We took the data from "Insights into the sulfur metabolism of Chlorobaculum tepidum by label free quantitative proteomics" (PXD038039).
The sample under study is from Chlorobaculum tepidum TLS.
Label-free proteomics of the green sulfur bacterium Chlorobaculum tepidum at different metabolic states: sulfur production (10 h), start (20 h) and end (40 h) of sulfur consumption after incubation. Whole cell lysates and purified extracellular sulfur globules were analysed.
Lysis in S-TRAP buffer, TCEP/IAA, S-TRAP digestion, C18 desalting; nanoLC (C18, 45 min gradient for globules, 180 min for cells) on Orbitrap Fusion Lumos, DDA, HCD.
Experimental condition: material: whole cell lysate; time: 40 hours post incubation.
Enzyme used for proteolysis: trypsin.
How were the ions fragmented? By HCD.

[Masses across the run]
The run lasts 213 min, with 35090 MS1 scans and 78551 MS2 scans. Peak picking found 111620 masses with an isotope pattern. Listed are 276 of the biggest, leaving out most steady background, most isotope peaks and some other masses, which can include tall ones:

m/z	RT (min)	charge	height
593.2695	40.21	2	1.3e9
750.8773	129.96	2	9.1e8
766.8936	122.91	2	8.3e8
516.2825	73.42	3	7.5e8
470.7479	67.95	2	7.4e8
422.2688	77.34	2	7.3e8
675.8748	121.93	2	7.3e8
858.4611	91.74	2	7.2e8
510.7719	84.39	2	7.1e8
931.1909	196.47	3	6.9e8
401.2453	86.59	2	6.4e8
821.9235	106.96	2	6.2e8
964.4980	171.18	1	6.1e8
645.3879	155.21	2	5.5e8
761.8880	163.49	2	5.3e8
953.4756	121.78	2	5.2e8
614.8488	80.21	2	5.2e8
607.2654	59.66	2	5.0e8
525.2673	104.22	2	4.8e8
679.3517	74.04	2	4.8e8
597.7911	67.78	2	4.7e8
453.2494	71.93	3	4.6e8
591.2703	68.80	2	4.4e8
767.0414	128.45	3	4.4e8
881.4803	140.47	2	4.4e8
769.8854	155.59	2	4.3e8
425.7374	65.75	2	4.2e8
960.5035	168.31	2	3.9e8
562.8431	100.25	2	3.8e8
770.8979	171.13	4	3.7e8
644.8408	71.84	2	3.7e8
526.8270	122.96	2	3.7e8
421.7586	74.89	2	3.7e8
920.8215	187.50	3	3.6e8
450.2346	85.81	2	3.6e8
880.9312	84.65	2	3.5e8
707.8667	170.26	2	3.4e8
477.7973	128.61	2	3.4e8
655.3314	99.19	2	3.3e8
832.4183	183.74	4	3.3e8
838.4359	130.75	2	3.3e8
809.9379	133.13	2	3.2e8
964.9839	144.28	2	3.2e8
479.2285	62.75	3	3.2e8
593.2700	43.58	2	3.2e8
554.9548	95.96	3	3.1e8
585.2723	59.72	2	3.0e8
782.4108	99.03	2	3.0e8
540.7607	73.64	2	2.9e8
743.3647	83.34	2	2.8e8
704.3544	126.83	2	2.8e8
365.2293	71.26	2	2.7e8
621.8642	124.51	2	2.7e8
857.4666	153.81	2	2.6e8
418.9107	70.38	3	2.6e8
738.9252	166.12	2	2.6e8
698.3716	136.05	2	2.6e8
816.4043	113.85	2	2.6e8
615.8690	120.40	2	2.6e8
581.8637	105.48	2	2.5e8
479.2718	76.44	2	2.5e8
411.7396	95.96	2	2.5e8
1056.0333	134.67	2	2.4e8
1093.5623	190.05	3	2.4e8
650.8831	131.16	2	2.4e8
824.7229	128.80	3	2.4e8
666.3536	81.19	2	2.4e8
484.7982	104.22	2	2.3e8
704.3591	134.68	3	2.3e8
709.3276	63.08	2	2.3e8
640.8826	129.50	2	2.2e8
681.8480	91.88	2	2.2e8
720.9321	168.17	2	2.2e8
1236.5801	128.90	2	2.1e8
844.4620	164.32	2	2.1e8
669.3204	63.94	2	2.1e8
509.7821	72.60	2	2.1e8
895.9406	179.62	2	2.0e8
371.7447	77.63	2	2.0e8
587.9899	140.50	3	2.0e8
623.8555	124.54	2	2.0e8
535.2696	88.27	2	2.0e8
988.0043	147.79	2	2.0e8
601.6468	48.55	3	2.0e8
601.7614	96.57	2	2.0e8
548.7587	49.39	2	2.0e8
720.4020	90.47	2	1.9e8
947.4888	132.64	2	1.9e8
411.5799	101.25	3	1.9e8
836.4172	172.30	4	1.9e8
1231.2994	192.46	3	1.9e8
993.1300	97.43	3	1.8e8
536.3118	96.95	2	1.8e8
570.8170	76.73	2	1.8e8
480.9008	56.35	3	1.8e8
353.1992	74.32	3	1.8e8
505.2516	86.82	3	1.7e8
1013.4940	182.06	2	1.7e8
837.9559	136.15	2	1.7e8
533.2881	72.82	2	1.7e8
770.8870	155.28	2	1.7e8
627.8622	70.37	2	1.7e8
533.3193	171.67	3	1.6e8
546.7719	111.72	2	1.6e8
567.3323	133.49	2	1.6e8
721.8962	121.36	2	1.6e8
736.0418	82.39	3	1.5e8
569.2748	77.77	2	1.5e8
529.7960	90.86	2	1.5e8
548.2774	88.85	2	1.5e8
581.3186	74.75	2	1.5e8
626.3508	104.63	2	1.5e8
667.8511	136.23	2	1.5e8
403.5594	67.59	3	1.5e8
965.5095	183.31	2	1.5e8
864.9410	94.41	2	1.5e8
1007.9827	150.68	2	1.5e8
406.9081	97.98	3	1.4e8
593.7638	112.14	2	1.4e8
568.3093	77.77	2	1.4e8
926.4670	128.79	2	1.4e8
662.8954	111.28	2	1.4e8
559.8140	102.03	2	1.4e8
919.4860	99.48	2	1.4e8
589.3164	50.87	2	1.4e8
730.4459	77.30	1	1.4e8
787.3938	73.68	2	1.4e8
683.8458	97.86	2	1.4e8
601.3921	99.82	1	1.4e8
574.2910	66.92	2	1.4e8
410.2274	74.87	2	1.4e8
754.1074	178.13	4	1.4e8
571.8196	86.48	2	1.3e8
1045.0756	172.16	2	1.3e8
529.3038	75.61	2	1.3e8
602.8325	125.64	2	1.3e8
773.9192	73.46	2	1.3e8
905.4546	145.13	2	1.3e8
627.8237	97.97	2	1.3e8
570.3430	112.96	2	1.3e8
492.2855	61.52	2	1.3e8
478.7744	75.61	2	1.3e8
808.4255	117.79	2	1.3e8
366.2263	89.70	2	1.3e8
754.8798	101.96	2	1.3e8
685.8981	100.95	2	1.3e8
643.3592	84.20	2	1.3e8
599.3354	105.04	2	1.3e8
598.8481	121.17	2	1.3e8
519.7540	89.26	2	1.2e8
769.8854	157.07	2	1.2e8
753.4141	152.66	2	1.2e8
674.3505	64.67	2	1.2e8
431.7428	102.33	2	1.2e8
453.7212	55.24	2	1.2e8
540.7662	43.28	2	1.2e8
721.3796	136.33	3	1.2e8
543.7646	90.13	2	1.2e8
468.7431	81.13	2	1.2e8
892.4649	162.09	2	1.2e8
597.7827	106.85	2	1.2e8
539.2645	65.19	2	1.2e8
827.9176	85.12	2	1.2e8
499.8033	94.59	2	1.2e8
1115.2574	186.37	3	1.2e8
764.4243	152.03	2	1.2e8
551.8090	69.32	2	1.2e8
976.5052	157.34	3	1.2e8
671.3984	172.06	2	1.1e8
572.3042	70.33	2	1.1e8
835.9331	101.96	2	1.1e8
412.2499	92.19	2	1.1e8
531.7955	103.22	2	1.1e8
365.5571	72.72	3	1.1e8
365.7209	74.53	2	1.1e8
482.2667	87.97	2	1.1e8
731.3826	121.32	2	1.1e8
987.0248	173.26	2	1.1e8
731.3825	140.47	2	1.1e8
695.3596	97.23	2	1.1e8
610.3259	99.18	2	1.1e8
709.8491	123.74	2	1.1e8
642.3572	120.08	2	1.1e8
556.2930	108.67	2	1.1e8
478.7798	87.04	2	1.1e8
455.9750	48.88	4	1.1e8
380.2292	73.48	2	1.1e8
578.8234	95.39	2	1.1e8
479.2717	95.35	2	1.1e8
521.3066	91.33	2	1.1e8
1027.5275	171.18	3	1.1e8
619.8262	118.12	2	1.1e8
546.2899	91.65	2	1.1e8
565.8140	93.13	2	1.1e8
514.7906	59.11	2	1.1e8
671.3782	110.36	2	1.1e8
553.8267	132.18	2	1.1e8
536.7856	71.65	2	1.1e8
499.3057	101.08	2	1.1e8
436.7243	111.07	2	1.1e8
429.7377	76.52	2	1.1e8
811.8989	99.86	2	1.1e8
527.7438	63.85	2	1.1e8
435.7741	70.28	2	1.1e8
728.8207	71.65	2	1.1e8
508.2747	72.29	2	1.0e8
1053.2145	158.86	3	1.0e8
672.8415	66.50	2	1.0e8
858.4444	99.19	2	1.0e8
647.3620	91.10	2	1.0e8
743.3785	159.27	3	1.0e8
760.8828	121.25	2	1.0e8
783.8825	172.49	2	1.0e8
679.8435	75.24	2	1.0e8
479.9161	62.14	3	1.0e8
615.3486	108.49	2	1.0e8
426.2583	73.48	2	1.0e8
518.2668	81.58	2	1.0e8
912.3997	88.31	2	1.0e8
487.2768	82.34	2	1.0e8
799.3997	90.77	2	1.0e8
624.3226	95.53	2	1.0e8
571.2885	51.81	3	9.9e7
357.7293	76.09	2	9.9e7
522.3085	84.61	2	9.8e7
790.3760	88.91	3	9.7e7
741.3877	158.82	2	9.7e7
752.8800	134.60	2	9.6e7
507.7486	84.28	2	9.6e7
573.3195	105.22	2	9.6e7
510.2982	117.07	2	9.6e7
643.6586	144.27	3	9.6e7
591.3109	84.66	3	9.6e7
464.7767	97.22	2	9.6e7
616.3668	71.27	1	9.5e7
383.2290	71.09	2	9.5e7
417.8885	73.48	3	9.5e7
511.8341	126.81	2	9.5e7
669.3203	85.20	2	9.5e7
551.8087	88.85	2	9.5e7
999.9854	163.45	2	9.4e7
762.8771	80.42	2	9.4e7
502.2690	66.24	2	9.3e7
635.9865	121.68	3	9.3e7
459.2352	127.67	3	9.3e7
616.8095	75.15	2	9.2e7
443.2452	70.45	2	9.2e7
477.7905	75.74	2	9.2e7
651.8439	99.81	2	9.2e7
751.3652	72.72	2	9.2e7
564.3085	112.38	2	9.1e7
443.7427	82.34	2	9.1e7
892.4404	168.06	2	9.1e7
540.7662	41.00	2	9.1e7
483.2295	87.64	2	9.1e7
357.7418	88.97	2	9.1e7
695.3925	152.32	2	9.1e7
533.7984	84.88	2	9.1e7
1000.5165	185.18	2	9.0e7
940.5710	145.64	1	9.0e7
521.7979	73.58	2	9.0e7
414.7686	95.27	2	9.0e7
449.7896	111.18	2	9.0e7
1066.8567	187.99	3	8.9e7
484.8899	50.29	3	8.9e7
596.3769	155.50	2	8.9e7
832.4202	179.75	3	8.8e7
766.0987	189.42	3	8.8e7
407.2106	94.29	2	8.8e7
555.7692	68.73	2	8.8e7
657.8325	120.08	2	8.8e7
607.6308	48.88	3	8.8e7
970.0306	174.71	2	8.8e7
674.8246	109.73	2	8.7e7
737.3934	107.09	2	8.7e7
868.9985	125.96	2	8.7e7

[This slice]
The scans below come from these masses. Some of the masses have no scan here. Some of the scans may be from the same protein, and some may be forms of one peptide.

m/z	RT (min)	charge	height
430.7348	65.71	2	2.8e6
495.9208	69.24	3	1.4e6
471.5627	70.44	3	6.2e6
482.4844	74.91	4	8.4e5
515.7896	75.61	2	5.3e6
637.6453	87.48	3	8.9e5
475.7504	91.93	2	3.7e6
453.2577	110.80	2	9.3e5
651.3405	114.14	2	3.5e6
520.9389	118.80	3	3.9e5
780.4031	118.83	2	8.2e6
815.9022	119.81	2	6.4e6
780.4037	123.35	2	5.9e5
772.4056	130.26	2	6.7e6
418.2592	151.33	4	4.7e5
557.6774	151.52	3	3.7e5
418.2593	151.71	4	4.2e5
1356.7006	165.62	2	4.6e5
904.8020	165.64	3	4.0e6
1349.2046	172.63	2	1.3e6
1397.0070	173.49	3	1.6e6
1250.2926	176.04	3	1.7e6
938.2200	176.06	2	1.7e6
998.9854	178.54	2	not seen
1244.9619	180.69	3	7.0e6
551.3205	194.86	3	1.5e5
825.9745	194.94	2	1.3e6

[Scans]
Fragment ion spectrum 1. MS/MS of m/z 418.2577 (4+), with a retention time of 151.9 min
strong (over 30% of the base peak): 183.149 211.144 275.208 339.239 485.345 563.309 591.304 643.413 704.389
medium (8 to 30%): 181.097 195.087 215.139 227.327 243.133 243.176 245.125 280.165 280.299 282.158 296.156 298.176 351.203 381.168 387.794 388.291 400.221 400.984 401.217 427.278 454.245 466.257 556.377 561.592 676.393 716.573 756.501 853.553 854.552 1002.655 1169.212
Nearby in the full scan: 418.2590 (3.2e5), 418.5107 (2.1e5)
Top candidate: IPIWGHIPLSAPLKK
Est. probability: 0.99
From: HD/PDEase domain-containing protein (CT1906, Q8KB83)
Annotated peaks: 183.149 = a2, 591.304 = internal PIWGH, 485.345 = y4, 211.144 = b2, 643.413 = y6, 704.389 = b6, 275.208 = y2, 339.239 = internal PLK, 854.552 = y8 isotope, 853.553 = y8, 381.168 = internal WGH, 280.165 = internal PLS-H2O, 454.245 = internal PIWG, 756.501 = y7, 243.176 = y4++, 676.393 = a6, 195.087 = internal GH, 427.278 = y8++, 298.176 = internal PLS, 388.291 = y3, 556.377 = y5

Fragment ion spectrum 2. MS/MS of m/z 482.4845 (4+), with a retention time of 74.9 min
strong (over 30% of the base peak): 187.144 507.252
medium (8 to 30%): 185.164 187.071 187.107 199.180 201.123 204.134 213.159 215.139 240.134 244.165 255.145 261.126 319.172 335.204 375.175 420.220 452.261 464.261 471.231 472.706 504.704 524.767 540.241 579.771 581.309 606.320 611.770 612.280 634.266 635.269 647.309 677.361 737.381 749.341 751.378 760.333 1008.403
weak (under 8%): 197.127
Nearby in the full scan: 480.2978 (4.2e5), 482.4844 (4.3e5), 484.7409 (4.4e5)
Top candidate: TLLM(ox)M(ox)PHHDNVVSTSGR
Est. probability: 0.90
From: Large ribosomal subunit protein uL4 (rplD, Q8KAH3)
Annotated peaks: 507.252 = y5, 187.144 = a2, 215.139 = b2, 420.220 = y4, 606.320 = y6, 611.770 = b10++, 319.172 = y3, 197.127 = b2-H2O

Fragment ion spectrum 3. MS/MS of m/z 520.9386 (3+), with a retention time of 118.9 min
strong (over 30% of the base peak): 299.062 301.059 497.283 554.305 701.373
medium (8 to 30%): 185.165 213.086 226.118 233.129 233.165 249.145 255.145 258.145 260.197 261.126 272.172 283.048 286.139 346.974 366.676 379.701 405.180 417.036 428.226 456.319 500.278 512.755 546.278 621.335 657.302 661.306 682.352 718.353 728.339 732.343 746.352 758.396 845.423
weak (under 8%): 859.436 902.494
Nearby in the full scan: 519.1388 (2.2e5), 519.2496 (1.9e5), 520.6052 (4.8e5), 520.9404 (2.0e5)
Top candidate: SGLM(ox)VGGGAIFGPQPR via the M+1 peak
Est. probability: 0.99
From: Large ribosomal subunit protein uL4 (rplD, Q8KAH3)
Annotated peaks: 554.305 = y5, 701.373 = y6, 497.283 = y4, 249.145 = y4++, 272.172 = y2, 746.352 = b9, 728.339 = b9-H2O, 682.352 = b9-CH4SO, 405.180 = b4, 261.126 = internal LM(ox), 258.145 = b3, 255.145 = y2-NH3, 226.118 = internal PQ, 657.302 = b8-H2O, 718.353 = a9, 859.436 = b10

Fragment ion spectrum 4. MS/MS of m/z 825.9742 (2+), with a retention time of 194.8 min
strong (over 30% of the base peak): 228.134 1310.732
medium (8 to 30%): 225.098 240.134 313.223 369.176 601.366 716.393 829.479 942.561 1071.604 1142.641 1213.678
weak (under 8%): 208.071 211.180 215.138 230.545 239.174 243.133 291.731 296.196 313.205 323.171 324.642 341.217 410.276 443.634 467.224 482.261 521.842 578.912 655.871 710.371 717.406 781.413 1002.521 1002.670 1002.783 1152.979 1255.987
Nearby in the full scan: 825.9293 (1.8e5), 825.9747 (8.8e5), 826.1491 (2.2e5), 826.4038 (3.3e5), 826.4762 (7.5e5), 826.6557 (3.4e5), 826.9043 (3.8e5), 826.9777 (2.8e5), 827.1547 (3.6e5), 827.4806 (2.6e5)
Top candidate: GLGLPAAELLDAILER
Est. probability: 0.99
From: HD/PDEase domain-containing protein (CT1906, Q8KB83)
Annotated peaks: 1310.732 = y12, 228.134 = b3, 601.366 = y5, 1142.641 = y10, 942.561 = y8, 1213.678 = y11, 829.479 = y7, 716.393 = y6, 1071.604 = y9, 313.223 = a4, 369.176 = internal PAAE, 240.134 = internal PAA, 482.261 = internal PAAEL, 655.871 = y12++, 243.133 = internal EL, 341.217 = b4, 215.138 = internal EL-CO

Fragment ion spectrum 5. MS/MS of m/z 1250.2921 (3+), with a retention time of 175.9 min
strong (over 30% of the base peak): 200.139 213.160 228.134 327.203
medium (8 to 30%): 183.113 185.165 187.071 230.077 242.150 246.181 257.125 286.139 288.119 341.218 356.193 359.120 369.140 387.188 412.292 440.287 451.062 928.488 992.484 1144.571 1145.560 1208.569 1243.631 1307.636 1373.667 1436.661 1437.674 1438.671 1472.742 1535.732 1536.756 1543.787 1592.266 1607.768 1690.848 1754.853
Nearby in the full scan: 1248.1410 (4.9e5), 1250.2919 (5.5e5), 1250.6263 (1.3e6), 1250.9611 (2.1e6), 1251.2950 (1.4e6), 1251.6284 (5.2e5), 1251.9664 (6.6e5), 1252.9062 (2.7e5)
Top candidate: VLNIQGAETGEVVTLNDEIFAVEVSEHAM(ox)YLDVK
Est. probability: 0.90
From: Large ribosomal subunit protein uL4 (rplD, Q8KAH3)
Annotated peaks: 327.203 = b3, 213.160 = b2, 185.165 = a2, 246.181 = y2, 412.292 = a4, 1208.569 = y10, 440.287 = b4, 359.120 = internal NDE, 387.188 = internal TGEV, 992.484 = y8, 1438.671 = y12 2nd isotope, 356.193 = internal NIQ, 341.218 = internal LNI, 1437.674 = y12 isotope, 288.119 = internal ETG, 1243.631 = y11-CH4SO, 1436.661 = y12, 286.139 = internal GEV, 257.125 = internal QGA, 928.488 = y8-CH4SO, 1535.732 = y13, 1307.636 = y11

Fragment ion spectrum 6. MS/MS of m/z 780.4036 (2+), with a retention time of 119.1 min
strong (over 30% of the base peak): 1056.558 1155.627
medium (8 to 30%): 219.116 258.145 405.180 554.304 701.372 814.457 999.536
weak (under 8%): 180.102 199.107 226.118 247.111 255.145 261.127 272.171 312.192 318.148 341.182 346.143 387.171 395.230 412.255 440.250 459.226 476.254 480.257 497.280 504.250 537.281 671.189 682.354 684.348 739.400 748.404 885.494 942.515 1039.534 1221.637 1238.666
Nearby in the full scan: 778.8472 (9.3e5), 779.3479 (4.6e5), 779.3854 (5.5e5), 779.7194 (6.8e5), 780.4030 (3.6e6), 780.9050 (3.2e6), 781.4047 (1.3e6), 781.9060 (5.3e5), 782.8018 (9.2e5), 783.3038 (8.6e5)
Top candidate: SGLM(ox)VGGGAIFGPQPR
Est. probability: 0.99
From: Large ribosomal subunit protein uL4 (rplD, Q8KAH3)
Annotated peaks: 1056.558 = y11, 1155.627 = y12, 258.145 = b3, 405.180 = b4, 701.372 = y6, 999.536 = y10, 554.304 = y5, 814.457 = y7, 219.116 = internal M(ox)V-CO, 942.515 = y9, 272.171 = y2, 497.280 = y4, 440.250 = b5-CH4SO, 885.494 = y8, 261.127 = internal LM(ox), 476.254 = a5, 684.348 = y6-NH3, 255.145 = y2-NH3, 537.281 = y5-NH3, 504.250 = b5, 748.404 = p-CH4SO++, 387.171 = b4-H2O, 226.118 = internal PQ, 247.111 = internal M(ox)V, 1238.666 = y13-CH4SO, 1039.534 = y11-NH3, 682.354 = b9-CH4SO, 341.182 = b4-CH4SO, 480.257 = y4-NH3, 318.148 = internal GLM(ox)

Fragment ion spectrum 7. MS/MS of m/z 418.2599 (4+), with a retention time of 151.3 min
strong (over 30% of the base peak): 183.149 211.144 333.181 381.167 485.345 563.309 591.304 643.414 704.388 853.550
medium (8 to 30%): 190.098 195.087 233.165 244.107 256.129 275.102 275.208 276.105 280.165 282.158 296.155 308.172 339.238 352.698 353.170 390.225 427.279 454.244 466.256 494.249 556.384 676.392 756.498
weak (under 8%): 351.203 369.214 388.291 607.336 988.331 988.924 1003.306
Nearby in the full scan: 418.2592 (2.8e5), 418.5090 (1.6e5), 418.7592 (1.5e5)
Same precursor as scan 1. Shared peaks include scan 1's y2, y3, y4, y5, y6, y7, y8 and y8++.
Top candidate: IPIWGHIPLSAPLKK
Est. probability: 0.99
From: HD/PDEase domain-containing protein (CT1906, Q8KB83)
Annotated peaks: 183.149 = a2, 591.304 = internal PIWGH, 485.345 = y4, 211.144 = b2, 853.550 = y8, 643.414 = y6, 381.167 = internal WGH, 704.388 = b6, 339.238 = internal PLK, 676.392 = a6, 756.498 = y7, 275.208 = y2, 195.087 = internal GH, 454.244 = internal PIWG, 427.279 = y8++, 494.249 = internal IWGH, 244.107 = internal WG, 308.172 = internal GHI, 556.384 = y5, 352.698 = b6++, 256.129 = internal SAP, 388.291 = y3, 369.214 = internal PLSA

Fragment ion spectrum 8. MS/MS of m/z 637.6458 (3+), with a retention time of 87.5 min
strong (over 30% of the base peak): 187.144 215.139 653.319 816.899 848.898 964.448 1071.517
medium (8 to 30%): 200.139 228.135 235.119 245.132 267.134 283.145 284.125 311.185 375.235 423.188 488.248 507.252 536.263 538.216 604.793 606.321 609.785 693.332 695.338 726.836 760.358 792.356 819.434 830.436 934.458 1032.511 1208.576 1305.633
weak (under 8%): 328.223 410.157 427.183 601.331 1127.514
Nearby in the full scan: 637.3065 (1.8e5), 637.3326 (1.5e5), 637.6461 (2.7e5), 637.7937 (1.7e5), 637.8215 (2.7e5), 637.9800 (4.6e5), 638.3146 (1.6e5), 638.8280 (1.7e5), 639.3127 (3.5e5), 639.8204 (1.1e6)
Against scan 2, this peptide measures about 15.99 Da lighter. Shared peaks include that scan's b2, y5 and y6.
Top candidate: TLLMM(ox)PHHDNVVSTSGR
Est. probability: 0.95
Could also be: TLLM(ox)MPHHDNVVSTSGR - 0.05
Positional isomers that this scan does not fully resolve.
From: Large ribosomal subunit protein uL4 (rplD, Q8KAH3)
Annotated peaks for the first candidate: 187.144 = a2, 215.139 = b2, 816.899 = y15-CH4SO++, 1071.517 = y10, 848.898 = y15++, 934.458 = y9, 604.793 = y11++, 606.321 = y6, 507.252 = y5, 536.263 = y10++, 819.434 = y8, 792.356 = y14++, 235.119 = internal PH, 760.358 = y14-CH4SO++, 726.836 = y13++, 1208.576 = y11, 245.132 = internal LM, 328.223 = b3

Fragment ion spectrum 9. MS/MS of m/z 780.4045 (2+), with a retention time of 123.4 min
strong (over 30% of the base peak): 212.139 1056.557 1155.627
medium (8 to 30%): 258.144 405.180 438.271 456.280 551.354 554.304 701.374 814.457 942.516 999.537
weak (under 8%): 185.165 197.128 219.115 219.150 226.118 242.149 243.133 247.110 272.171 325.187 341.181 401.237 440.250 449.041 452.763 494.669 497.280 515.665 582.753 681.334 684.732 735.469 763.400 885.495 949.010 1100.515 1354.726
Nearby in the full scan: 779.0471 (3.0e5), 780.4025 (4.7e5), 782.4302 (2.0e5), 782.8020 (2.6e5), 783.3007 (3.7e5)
Same precursor as scan 6, but 4 min later. Shared peaks include that scan's y5, y6, y7, y8, y9, y10, y11 and y12.
Top candidate: SGLM(ox)VGGGAIFGPQPR
Est. probability: 0.99
From: Large ribosomal subunit protein uL4 (rplD, Q8KAH3)
Annotated peaks: 1056.557 = y11, 1155.627 = y12, 258.144 = b3, 999.537 = y10, 405.180 = b4, 701.374 = y6, 554.304 = y5, 814.457 = y7, 942.516 = y9, 272.171 = y2, 440.250 = b5-CH4SO, 885.495 = y8, 247.110 = internal M(ox)V, 242.149 = internal GAI, 226.118 = internal PQ, 497.280 = y4, 341.181 = b4-CH4SO, 219.115 = internal M(ox)V-CO

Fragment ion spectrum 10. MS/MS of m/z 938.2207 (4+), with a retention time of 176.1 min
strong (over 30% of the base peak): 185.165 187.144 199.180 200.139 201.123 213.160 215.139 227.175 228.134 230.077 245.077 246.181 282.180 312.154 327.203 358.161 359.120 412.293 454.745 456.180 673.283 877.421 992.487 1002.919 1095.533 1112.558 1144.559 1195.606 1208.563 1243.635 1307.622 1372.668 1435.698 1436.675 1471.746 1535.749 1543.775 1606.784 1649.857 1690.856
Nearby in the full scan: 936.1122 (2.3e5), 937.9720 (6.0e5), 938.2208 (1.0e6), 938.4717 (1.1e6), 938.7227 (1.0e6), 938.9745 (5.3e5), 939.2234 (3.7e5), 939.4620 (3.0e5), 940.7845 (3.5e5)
Top candidate: VLNIQGAETGEVVTLNDEIFAVEVSEHAM(ox)YLDVK via the M+1 peak
Est. probability: 0.85
Could also be: anything else - 0.15
From: Large ribosomal subunit protein uL4 (rplD, Q8KAH3)
Annotated peaks: 359.120 = internal NDE, 1436.675 = y12, 327.203 = b3, 185.165 = a2, 1372.668 = y12-CH4SO, 213.160 = b2, 246.181 = y2, 1112.558 = b11, 1144.559 = y10-CH4SO, 1208.563 = y10, 1471.746 = y13-CH4SO, 1095.533 = b11-NH3, 1243.635 = y11-CH4SO, 358.161 = internal DEI, 877.421 = y15++, 992.487 = y8, 1606.784 = y14, 1535.749 = y13, 1307.622 = y11

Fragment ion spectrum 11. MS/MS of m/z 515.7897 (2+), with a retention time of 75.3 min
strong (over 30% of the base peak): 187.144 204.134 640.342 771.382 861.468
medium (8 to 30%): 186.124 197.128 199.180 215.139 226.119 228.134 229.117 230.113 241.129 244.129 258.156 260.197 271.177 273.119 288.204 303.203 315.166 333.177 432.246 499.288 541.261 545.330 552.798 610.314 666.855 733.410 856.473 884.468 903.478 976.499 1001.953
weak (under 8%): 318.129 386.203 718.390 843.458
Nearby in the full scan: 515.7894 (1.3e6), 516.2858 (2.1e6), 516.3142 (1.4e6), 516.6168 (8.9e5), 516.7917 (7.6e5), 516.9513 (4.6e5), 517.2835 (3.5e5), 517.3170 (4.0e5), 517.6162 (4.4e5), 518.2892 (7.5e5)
Top candidate: TRPVADMLK
Est. probability: 0.95
From: Large ribosomal subunit protein uL4 (rplD, Q8KAH3)
Annotated peaks: 640.342 = b6, 771.382 = b7, 884.468 = b8, 856.473 = a8, 241.129 = b2-NH3, 260.197 = y2, 258.156 = b2
Likely also present: ITIDKDNTTIVEGK, charge 3, m/z 516.28; its peaks: 204.134 = y2, 215.139 = b2, 333.177 = y3, 432.246 = y4, 545.330 = y5, 861.468 = y8, 976.499 = y9

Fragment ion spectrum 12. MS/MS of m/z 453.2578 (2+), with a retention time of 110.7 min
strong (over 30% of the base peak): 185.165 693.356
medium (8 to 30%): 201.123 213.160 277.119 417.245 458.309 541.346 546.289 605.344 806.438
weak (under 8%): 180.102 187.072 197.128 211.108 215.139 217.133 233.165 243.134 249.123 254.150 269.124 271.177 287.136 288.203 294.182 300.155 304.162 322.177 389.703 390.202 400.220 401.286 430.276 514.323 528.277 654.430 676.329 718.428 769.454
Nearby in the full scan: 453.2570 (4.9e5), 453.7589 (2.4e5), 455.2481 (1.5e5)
Top candidate: VLFELER
Est. probability: 0.99
From: HD/PDEase domain-containing protein (CT1906, Q8KB83)
Annotated peaks: 693.356 = y5, 185.165 = a2, 546.289 = y4, 417.245 = y3, 806.438 = y6, 213.160 = b2, 277.119 = internal FE, 249.123 = internal FE-CO, 390.202 = internal LFE, 676.329 = y5-NH3, 243.134 = internal EL, 304.162 = y2, 400.220 = y3-NH3, 287.136 = y2-NH3, 528.277 = y4-H2O, 215.139 = internal EL-CO
Likely also present: ADLM(ox)GIIR, charge 2, m/z 452.75; its peaks: 187.072 = b2, 288.203 = y2, 300.155 = b3, 401.286 = y3, 458.309 = y4, 605.344 = y5, 718.428 = y6

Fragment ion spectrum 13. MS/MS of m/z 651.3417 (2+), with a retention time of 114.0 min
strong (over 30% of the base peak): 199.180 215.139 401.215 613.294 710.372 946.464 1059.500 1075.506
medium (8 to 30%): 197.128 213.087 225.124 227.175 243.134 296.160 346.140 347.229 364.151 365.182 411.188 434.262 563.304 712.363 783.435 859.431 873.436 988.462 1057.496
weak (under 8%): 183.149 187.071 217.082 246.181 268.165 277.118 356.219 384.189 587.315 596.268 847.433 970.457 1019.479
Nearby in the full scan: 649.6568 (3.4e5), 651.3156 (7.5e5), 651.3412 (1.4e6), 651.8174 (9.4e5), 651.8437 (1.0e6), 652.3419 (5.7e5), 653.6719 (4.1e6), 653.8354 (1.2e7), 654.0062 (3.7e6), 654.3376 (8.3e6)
Top candidate: LIESFVPDPER
Est. probability: 0.99
From: HD/PDEase domain-containing protein (CT1906, Q8KB83)
Annotated peaks: 401.215 = y3, 199.180 = a2, 613.294 = y5, 1075.506 = y9, 946.464 = y8, 227.175 = b2, 712.363 = y6, 197.128 = internal VP, 859.431 = y7, 346.140 = internal ESF-H2O, 1057.496 = y9-H2O, 213.087 = internal PD, 364.151 = internal ESF, 384.189 = y3-NH3, 596.268 = y5-NH3, 217.082 = internal ES, 356.219 = b3
Likely also present: ELADYFESTVK, charge 2, m/z 651.32; its peaks: 243.134 = b2, 246.181 = y2, 347.229 = y3, 434.262 = y4, 563.304 = y5, 710.372 = y6, 873.436 = y7, 988.462 = y8, 1059.500 = y9

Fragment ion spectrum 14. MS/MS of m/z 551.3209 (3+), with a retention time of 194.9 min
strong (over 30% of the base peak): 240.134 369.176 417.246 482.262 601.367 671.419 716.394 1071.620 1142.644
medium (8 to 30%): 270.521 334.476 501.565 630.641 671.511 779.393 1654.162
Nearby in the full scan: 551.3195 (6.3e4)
Top candidate: GLGLPAAELLDAILER via the M+1 peak
Est. probability: 0.90
From: HD/PDEase domain-containing protein (CT1906, Q8KB83)
Annotated peaks: 716.394 = y6, 240.134 = internal PAA, 369.176 = internal PAAE, 1142.644 = y10, 482.262 = internal PAAEL, 601.367 = y5, 417.246 = y3

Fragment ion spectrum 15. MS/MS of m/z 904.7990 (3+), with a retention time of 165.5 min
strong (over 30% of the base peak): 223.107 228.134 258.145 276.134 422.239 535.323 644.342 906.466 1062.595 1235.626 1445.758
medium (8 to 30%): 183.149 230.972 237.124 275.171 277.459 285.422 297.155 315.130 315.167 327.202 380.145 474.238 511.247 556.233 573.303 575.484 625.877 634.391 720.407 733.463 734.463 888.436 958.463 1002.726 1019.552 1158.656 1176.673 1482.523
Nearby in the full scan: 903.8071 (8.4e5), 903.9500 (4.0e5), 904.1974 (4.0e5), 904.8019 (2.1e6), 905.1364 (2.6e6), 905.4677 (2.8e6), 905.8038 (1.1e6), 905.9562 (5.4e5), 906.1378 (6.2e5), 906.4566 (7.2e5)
Top candidate: LNVM(ox)VADQASTYDILNSQVVLFQK
Est. probability: 0.99
From: Large ribosomal subunit protein uL4 (rplD, Q8KAH3)
Annotated peaks: 228.134 = b2, 422.239 = y3, 258.145 = y2-NH3, 535.323 = y4, 1062.595 = y9, 644.342 = b6, 276.134 = internal FQ, 327.202 = b3, 634.391 = y5, 380.145 = internal TYD, 275.171 = y2, 474.238 = b4, 315.130 = internal ADQ, 315.167 = internal LNS, 573.303 = b5, 297.155 = internal LNS-H2O, 958.463 = b9, 1158.656 = y10-NH3, 733.463 = y6
Likely also present: SYNPISEIGEFGLIDR, charge 2, m/z 905.45; its peaks: 720.407 = y6, 906.466 = y8, 1019.552 = y9, 1235.626 = y11, 1445.758 = y13

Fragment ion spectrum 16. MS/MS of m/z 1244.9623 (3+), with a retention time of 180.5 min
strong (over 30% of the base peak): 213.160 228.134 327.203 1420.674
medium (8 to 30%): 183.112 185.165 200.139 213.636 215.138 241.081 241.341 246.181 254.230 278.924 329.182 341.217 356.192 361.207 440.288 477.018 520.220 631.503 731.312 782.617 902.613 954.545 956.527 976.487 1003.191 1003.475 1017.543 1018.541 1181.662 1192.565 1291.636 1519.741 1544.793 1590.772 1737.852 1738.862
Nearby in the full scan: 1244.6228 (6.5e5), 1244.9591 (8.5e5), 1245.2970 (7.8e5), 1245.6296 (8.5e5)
Against scan 5, the neutral mass is about 15.99 Da lighter. Shared peaks include scan 5's b2, b3, b4 and y2. Shifted by that mass: scan 5's y8 to 976.487, y10 to 1192.565, y11 to 1291.636, y12 to 1420.674, y13 to 1519.741.
Top candidate: VLNIQGAETGEVVTLNDEIFAVEVSEHAMYLDVK
Est. probability: 0.90
From: Large ribosomal subunit protein uL4 (rplD, Q8KAH3)
Annotated peaks: 327.203 = b3, 213.160 = b2, 228.134 = internal LN, 1420.674 = y12, 1192.565 = y10, 976.487 = y8, 1738.862 = y15 isotope, 1590.772 = y14, 1737.852 = y15, 200.139 = internal LN-CO, 246.181 = y2, 185.165 = a2, 1291.636 = y11, 1519.741 = y13, 329.182 = internal TLN, 356.192 = internal NIQ, 215.138 = internal TL, 341.217 = internal LNI, 440.288 = b4, 361.207 = y3

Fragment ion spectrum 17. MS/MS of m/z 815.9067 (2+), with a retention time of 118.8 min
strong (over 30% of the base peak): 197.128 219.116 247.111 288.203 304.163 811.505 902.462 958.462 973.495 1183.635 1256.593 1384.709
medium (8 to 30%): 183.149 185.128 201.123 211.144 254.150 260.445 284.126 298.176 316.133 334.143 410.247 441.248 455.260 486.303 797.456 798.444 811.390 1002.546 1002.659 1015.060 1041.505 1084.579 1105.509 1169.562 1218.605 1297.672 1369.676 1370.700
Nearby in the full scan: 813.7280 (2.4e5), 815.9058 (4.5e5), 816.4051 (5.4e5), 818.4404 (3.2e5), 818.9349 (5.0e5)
Top candidate: M(ox)VSNPLALELQDER
Est. probability: 0.99
From: HD/PDEase domain-containing protein (CT1906, Q8KB83)
Annotated peaks: 1183.635 = y10, 219.116 = a2, 902.462 = y7, 973.495 = y8, 247.111 = b2, 1384.709 = y12, 304.163 = y2, 334.143 = b3, 316.133 = b3-H2O, 1297.672 = y11, 1084.579 = b10

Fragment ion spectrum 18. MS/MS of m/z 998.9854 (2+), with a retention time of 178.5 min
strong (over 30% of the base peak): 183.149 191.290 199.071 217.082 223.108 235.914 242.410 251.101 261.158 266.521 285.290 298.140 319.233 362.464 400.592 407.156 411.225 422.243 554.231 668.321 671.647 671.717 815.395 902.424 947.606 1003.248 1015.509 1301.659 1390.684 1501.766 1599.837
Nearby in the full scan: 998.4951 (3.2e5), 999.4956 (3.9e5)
Top candidate: ESVFGSDFILSFEQYTK
Est. probability: 0.90
From: HD/PDEase domain-containing protein (CT1906, Q8KB83)
Annotated peaks: 1015.509 = y8, 902.424 = y7, 298.140 = b3-H2O, 199.071 = b2-H2O, 815.395 = y6, 217.082 = b2, 411.225 = y3, 668.321 = y5, 1390.684 = y11, 407.156 = internal FGSD

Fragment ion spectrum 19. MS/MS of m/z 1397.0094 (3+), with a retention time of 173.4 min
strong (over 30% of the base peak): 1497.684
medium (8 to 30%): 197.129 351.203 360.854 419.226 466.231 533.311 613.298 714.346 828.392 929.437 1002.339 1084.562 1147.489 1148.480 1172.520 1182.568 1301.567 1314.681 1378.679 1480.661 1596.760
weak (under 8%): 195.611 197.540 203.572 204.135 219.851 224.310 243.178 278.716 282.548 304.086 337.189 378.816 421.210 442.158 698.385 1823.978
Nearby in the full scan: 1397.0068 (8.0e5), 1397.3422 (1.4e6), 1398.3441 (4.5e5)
Top candidate: unidentified
A peptide near this m/z would explain some peaks: YKEVDLTVSM(ox)PVGPVTFAVTDYYVPVEGGETNTFDFGK, charge 3, m/z 1396.67; its peaks: 204.135 = y2, 351.203 = y3, 421.210 = b3, 466.231 = y4, 613.298 = y5, 714.346 = y6, 828.392 = y7, 929.437 = y8, 1172.520 = y11, 1182.568 = b10, 1301.567 = y12, 1497.684 = y14, 1596.760 = y15

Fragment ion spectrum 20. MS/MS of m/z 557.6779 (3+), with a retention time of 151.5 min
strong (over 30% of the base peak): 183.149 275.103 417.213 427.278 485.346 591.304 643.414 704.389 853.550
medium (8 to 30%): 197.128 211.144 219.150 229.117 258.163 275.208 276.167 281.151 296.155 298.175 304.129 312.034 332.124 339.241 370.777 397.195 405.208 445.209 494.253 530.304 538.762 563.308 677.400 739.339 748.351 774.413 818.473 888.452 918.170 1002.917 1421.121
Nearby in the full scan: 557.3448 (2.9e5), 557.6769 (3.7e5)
Top candidate: IPIWGHIPLSAPLKK via the M+1 peak
Est. probability: 0.90
From: HD/PDEase domain-containing protein (CT1906, Q8KB83)
Annotated peaks: 853.550 = y8, 183.149 = a2, 704.389 = b6, 591.304 = internal PIWGH, 643.414 = y6, 427.278 = y8++, 485.346 = y4, 211.144 = b2, 494.253 = internal IWGH, 275.208 = y2, 298.175 = internal PLS, 339.241 = internal PLK

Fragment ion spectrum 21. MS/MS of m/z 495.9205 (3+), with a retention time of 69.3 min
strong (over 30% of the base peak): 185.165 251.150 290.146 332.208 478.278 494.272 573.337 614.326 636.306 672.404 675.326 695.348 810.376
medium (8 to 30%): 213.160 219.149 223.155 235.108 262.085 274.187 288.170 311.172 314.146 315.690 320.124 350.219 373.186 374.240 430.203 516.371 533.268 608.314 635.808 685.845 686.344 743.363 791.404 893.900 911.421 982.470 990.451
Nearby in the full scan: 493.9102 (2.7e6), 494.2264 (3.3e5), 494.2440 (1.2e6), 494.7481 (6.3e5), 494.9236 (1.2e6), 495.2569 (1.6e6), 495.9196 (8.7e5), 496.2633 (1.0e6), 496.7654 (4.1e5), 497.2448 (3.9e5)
Top candidate: HLVQPTDSNGYVR
Est. probability: 0.99
From: HD/PDEase domain-containing protein (CT1906, Q8KB83)
Annotated peaks: 478.278 = b4, 251.150 = b2, 810.376 = y7, 695.348 = y6, 494.272 = y4, 332.208 = b3-H2O, 608.314 = y5, 288.170 = b5++, 350.219 = b3, 223.155 = a2, 791.404 = b7, 911.421 = y8, 274.187 = y2
Likely also present: GDFVAQNIK, charge 2, m/z 496.26; its peaks: 320.124 = b3, 374.240 = y3, 573.337 = y5, 672.404 = y6

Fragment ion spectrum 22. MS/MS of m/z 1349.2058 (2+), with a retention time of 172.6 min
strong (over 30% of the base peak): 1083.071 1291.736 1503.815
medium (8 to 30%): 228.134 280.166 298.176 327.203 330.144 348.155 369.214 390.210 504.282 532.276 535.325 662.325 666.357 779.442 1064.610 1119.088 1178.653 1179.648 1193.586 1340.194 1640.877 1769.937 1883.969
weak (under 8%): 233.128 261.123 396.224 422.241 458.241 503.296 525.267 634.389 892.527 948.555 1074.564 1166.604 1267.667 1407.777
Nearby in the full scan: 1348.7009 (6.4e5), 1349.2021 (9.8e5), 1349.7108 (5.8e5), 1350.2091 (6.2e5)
Top candidate: LNVMVADQASTYDILNSQVVLFQK via the M+1 peak
Est. probability: 0.90
From: Large ribosomal subunit protein uL4 (rplD, Q8KAH3)
Annotated peaks: 327.203 = b3, 228.134 = b2, 1340.194 = p-NH3++, 535.325 = y4, 422.241 = y3, 634.389 = y5, 458.241 = b4, 948.555 = y8

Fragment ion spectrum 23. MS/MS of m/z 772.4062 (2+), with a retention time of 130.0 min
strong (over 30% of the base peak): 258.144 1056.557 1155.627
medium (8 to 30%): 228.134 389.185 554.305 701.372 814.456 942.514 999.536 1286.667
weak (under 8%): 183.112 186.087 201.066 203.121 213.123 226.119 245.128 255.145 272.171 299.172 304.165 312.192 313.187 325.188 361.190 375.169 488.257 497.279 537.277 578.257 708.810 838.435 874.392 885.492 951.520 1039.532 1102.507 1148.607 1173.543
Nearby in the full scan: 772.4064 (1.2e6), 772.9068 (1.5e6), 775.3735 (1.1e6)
Against scan 6, the neutral mass is about 15.99 Da lighter. Shared peaks include that scan's y5, y6, y7, y8, y9, y10, y11 and y12. Shifted by that mass: scan 6's b4 to 389.185, b5 to 488.257.
Top candidate: SGLMVGGGAIFGPQPR
Est. probability: 0.99
From: Large ribosomal subunit protein uL4 (rplD, Q8KAH3)
Annotated peaks: 1056.557 = y11, 258.144 = b3, 1155.627 = y12, 999.536 = y10, 701.372 = y6, 554.305 = y5, 942.514 = y9, 814.456 = y7, 389.185 = b4, 1286.667 = y13, 885.492 = y8, 537.277 = y5-NH3, 361.190 = a4, 299.172 = internal GGAI, 255.145 = y2-NH3, 272.171 = y2, 226.119 = internal PQ, 488.257 = b5, 497.279 = y4, 1039.532 = y11-NH3, 186.087 = internal GGA

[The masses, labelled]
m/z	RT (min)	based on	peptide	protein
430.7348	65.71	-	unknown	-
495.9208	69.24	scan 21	HLVQPTDSNGYVR	HD/PDEase domain-containing protein (Q8KB83)
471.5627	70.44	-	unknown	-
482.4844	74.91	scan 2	TLLM(ox)M(ox)PHHDNVVSTSGR	rplD
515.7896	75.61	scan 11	TRPVADMLK	rplD
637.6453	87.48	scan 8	TLLMM(ox)PHHDNVVSTSGR (site uncertain)	rplD
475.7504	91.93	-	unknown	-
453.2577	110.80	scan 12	VLFELER	HD/PDEase domain-containing protein (Q8KB83)
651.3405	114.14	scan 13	LIESFVPDPER	HD/PDEase domain-containing protein (Q8KB83)
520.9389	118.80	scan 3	SGLM(ox)VGGGAIFGPQPR via the M+1 peak	rplD
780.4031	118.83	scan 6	SGLM(ox)VGGGAIFGPQPR	rplD
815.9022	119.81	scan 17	M(ox)VSNPLALELQDER	HD/PDEase domain-containing protein (Q8KB83)
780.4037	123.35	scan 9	SGLM(ox)VGGGAIFGPQPR	rplD
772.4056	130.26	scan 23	SGLMVGGGAIFGPQPR	rplD
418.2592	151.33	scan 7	IPIWGHIPLSAPLKK	HD/PDEase domain-containing protein (Q8KB83)
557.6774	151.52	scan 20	IPIWGHIPLSAPLKK via the M+1 peak	HD/PDEase domain-containing protein (Q8KB83)
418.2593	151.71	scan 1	IPIWGHIPLSAPLKK	HD/PDEase domain-containing protein (Q8KB83)
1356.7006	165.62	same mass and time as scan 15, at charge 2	LNVM(ox)VADQASTYDILNSQVVLFQK	rplD
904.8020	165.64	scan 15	LNVM(ox)VADQASTYDILNSQVVLFQK	rplD
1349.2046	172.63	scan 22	LNVMVADQASTYDILNSQVVLFQK via the M+1 peak	rplD
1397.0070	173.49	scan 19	unknown	-
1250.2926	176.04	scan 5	VLNIQGAETGEVVTLNDEIFAVEVSEHAM(ox)YLDVK	rplD
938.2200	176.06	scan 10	VLNIQGAETGEVVTLNDEIFAVEVSEHAM(ox)YLDVK via the M+1 peak	rplD
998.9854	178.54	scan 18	ESVFGSDFILSFEQYTK	HD/PDEase domain-containing protein (Q8KB83)
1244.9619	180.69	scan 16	VLNIQGAETGEVVTLNDEIFAVEVSEHAMYLDVK	rplD
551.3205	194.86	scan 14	GLGLPAAELLDAILER via the M+1 peak	HD/PDEase domain-containing protein (Q8KB83)
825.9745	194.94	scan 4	GLGLPAAELLDAILER	HD/PDEase domain-containing protein (Q8KB83)

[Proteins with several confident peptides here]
- Scans 1, 4, 7, 12, 13, 14, 17, 18, 20 and 21: 7 peptides of HD/PDEase domain-containing protein (CT1906, Q8KB83). These scans cover residues 17-31, 79-92, 217-227, 297-303, 307-322, 409-421 and 427-443 of its 470 residues.
- Scans 2, 3, 5, 6, 8, 9, 10, 11, 15, 16, 22 and 23: 5 peptides of Large ribosomal subunit protein uL4 (rplD, Q8KAH3). These scans cover residues 5-38, 80-95, 136-144, 153-169 and 174-197 of its 208 residues.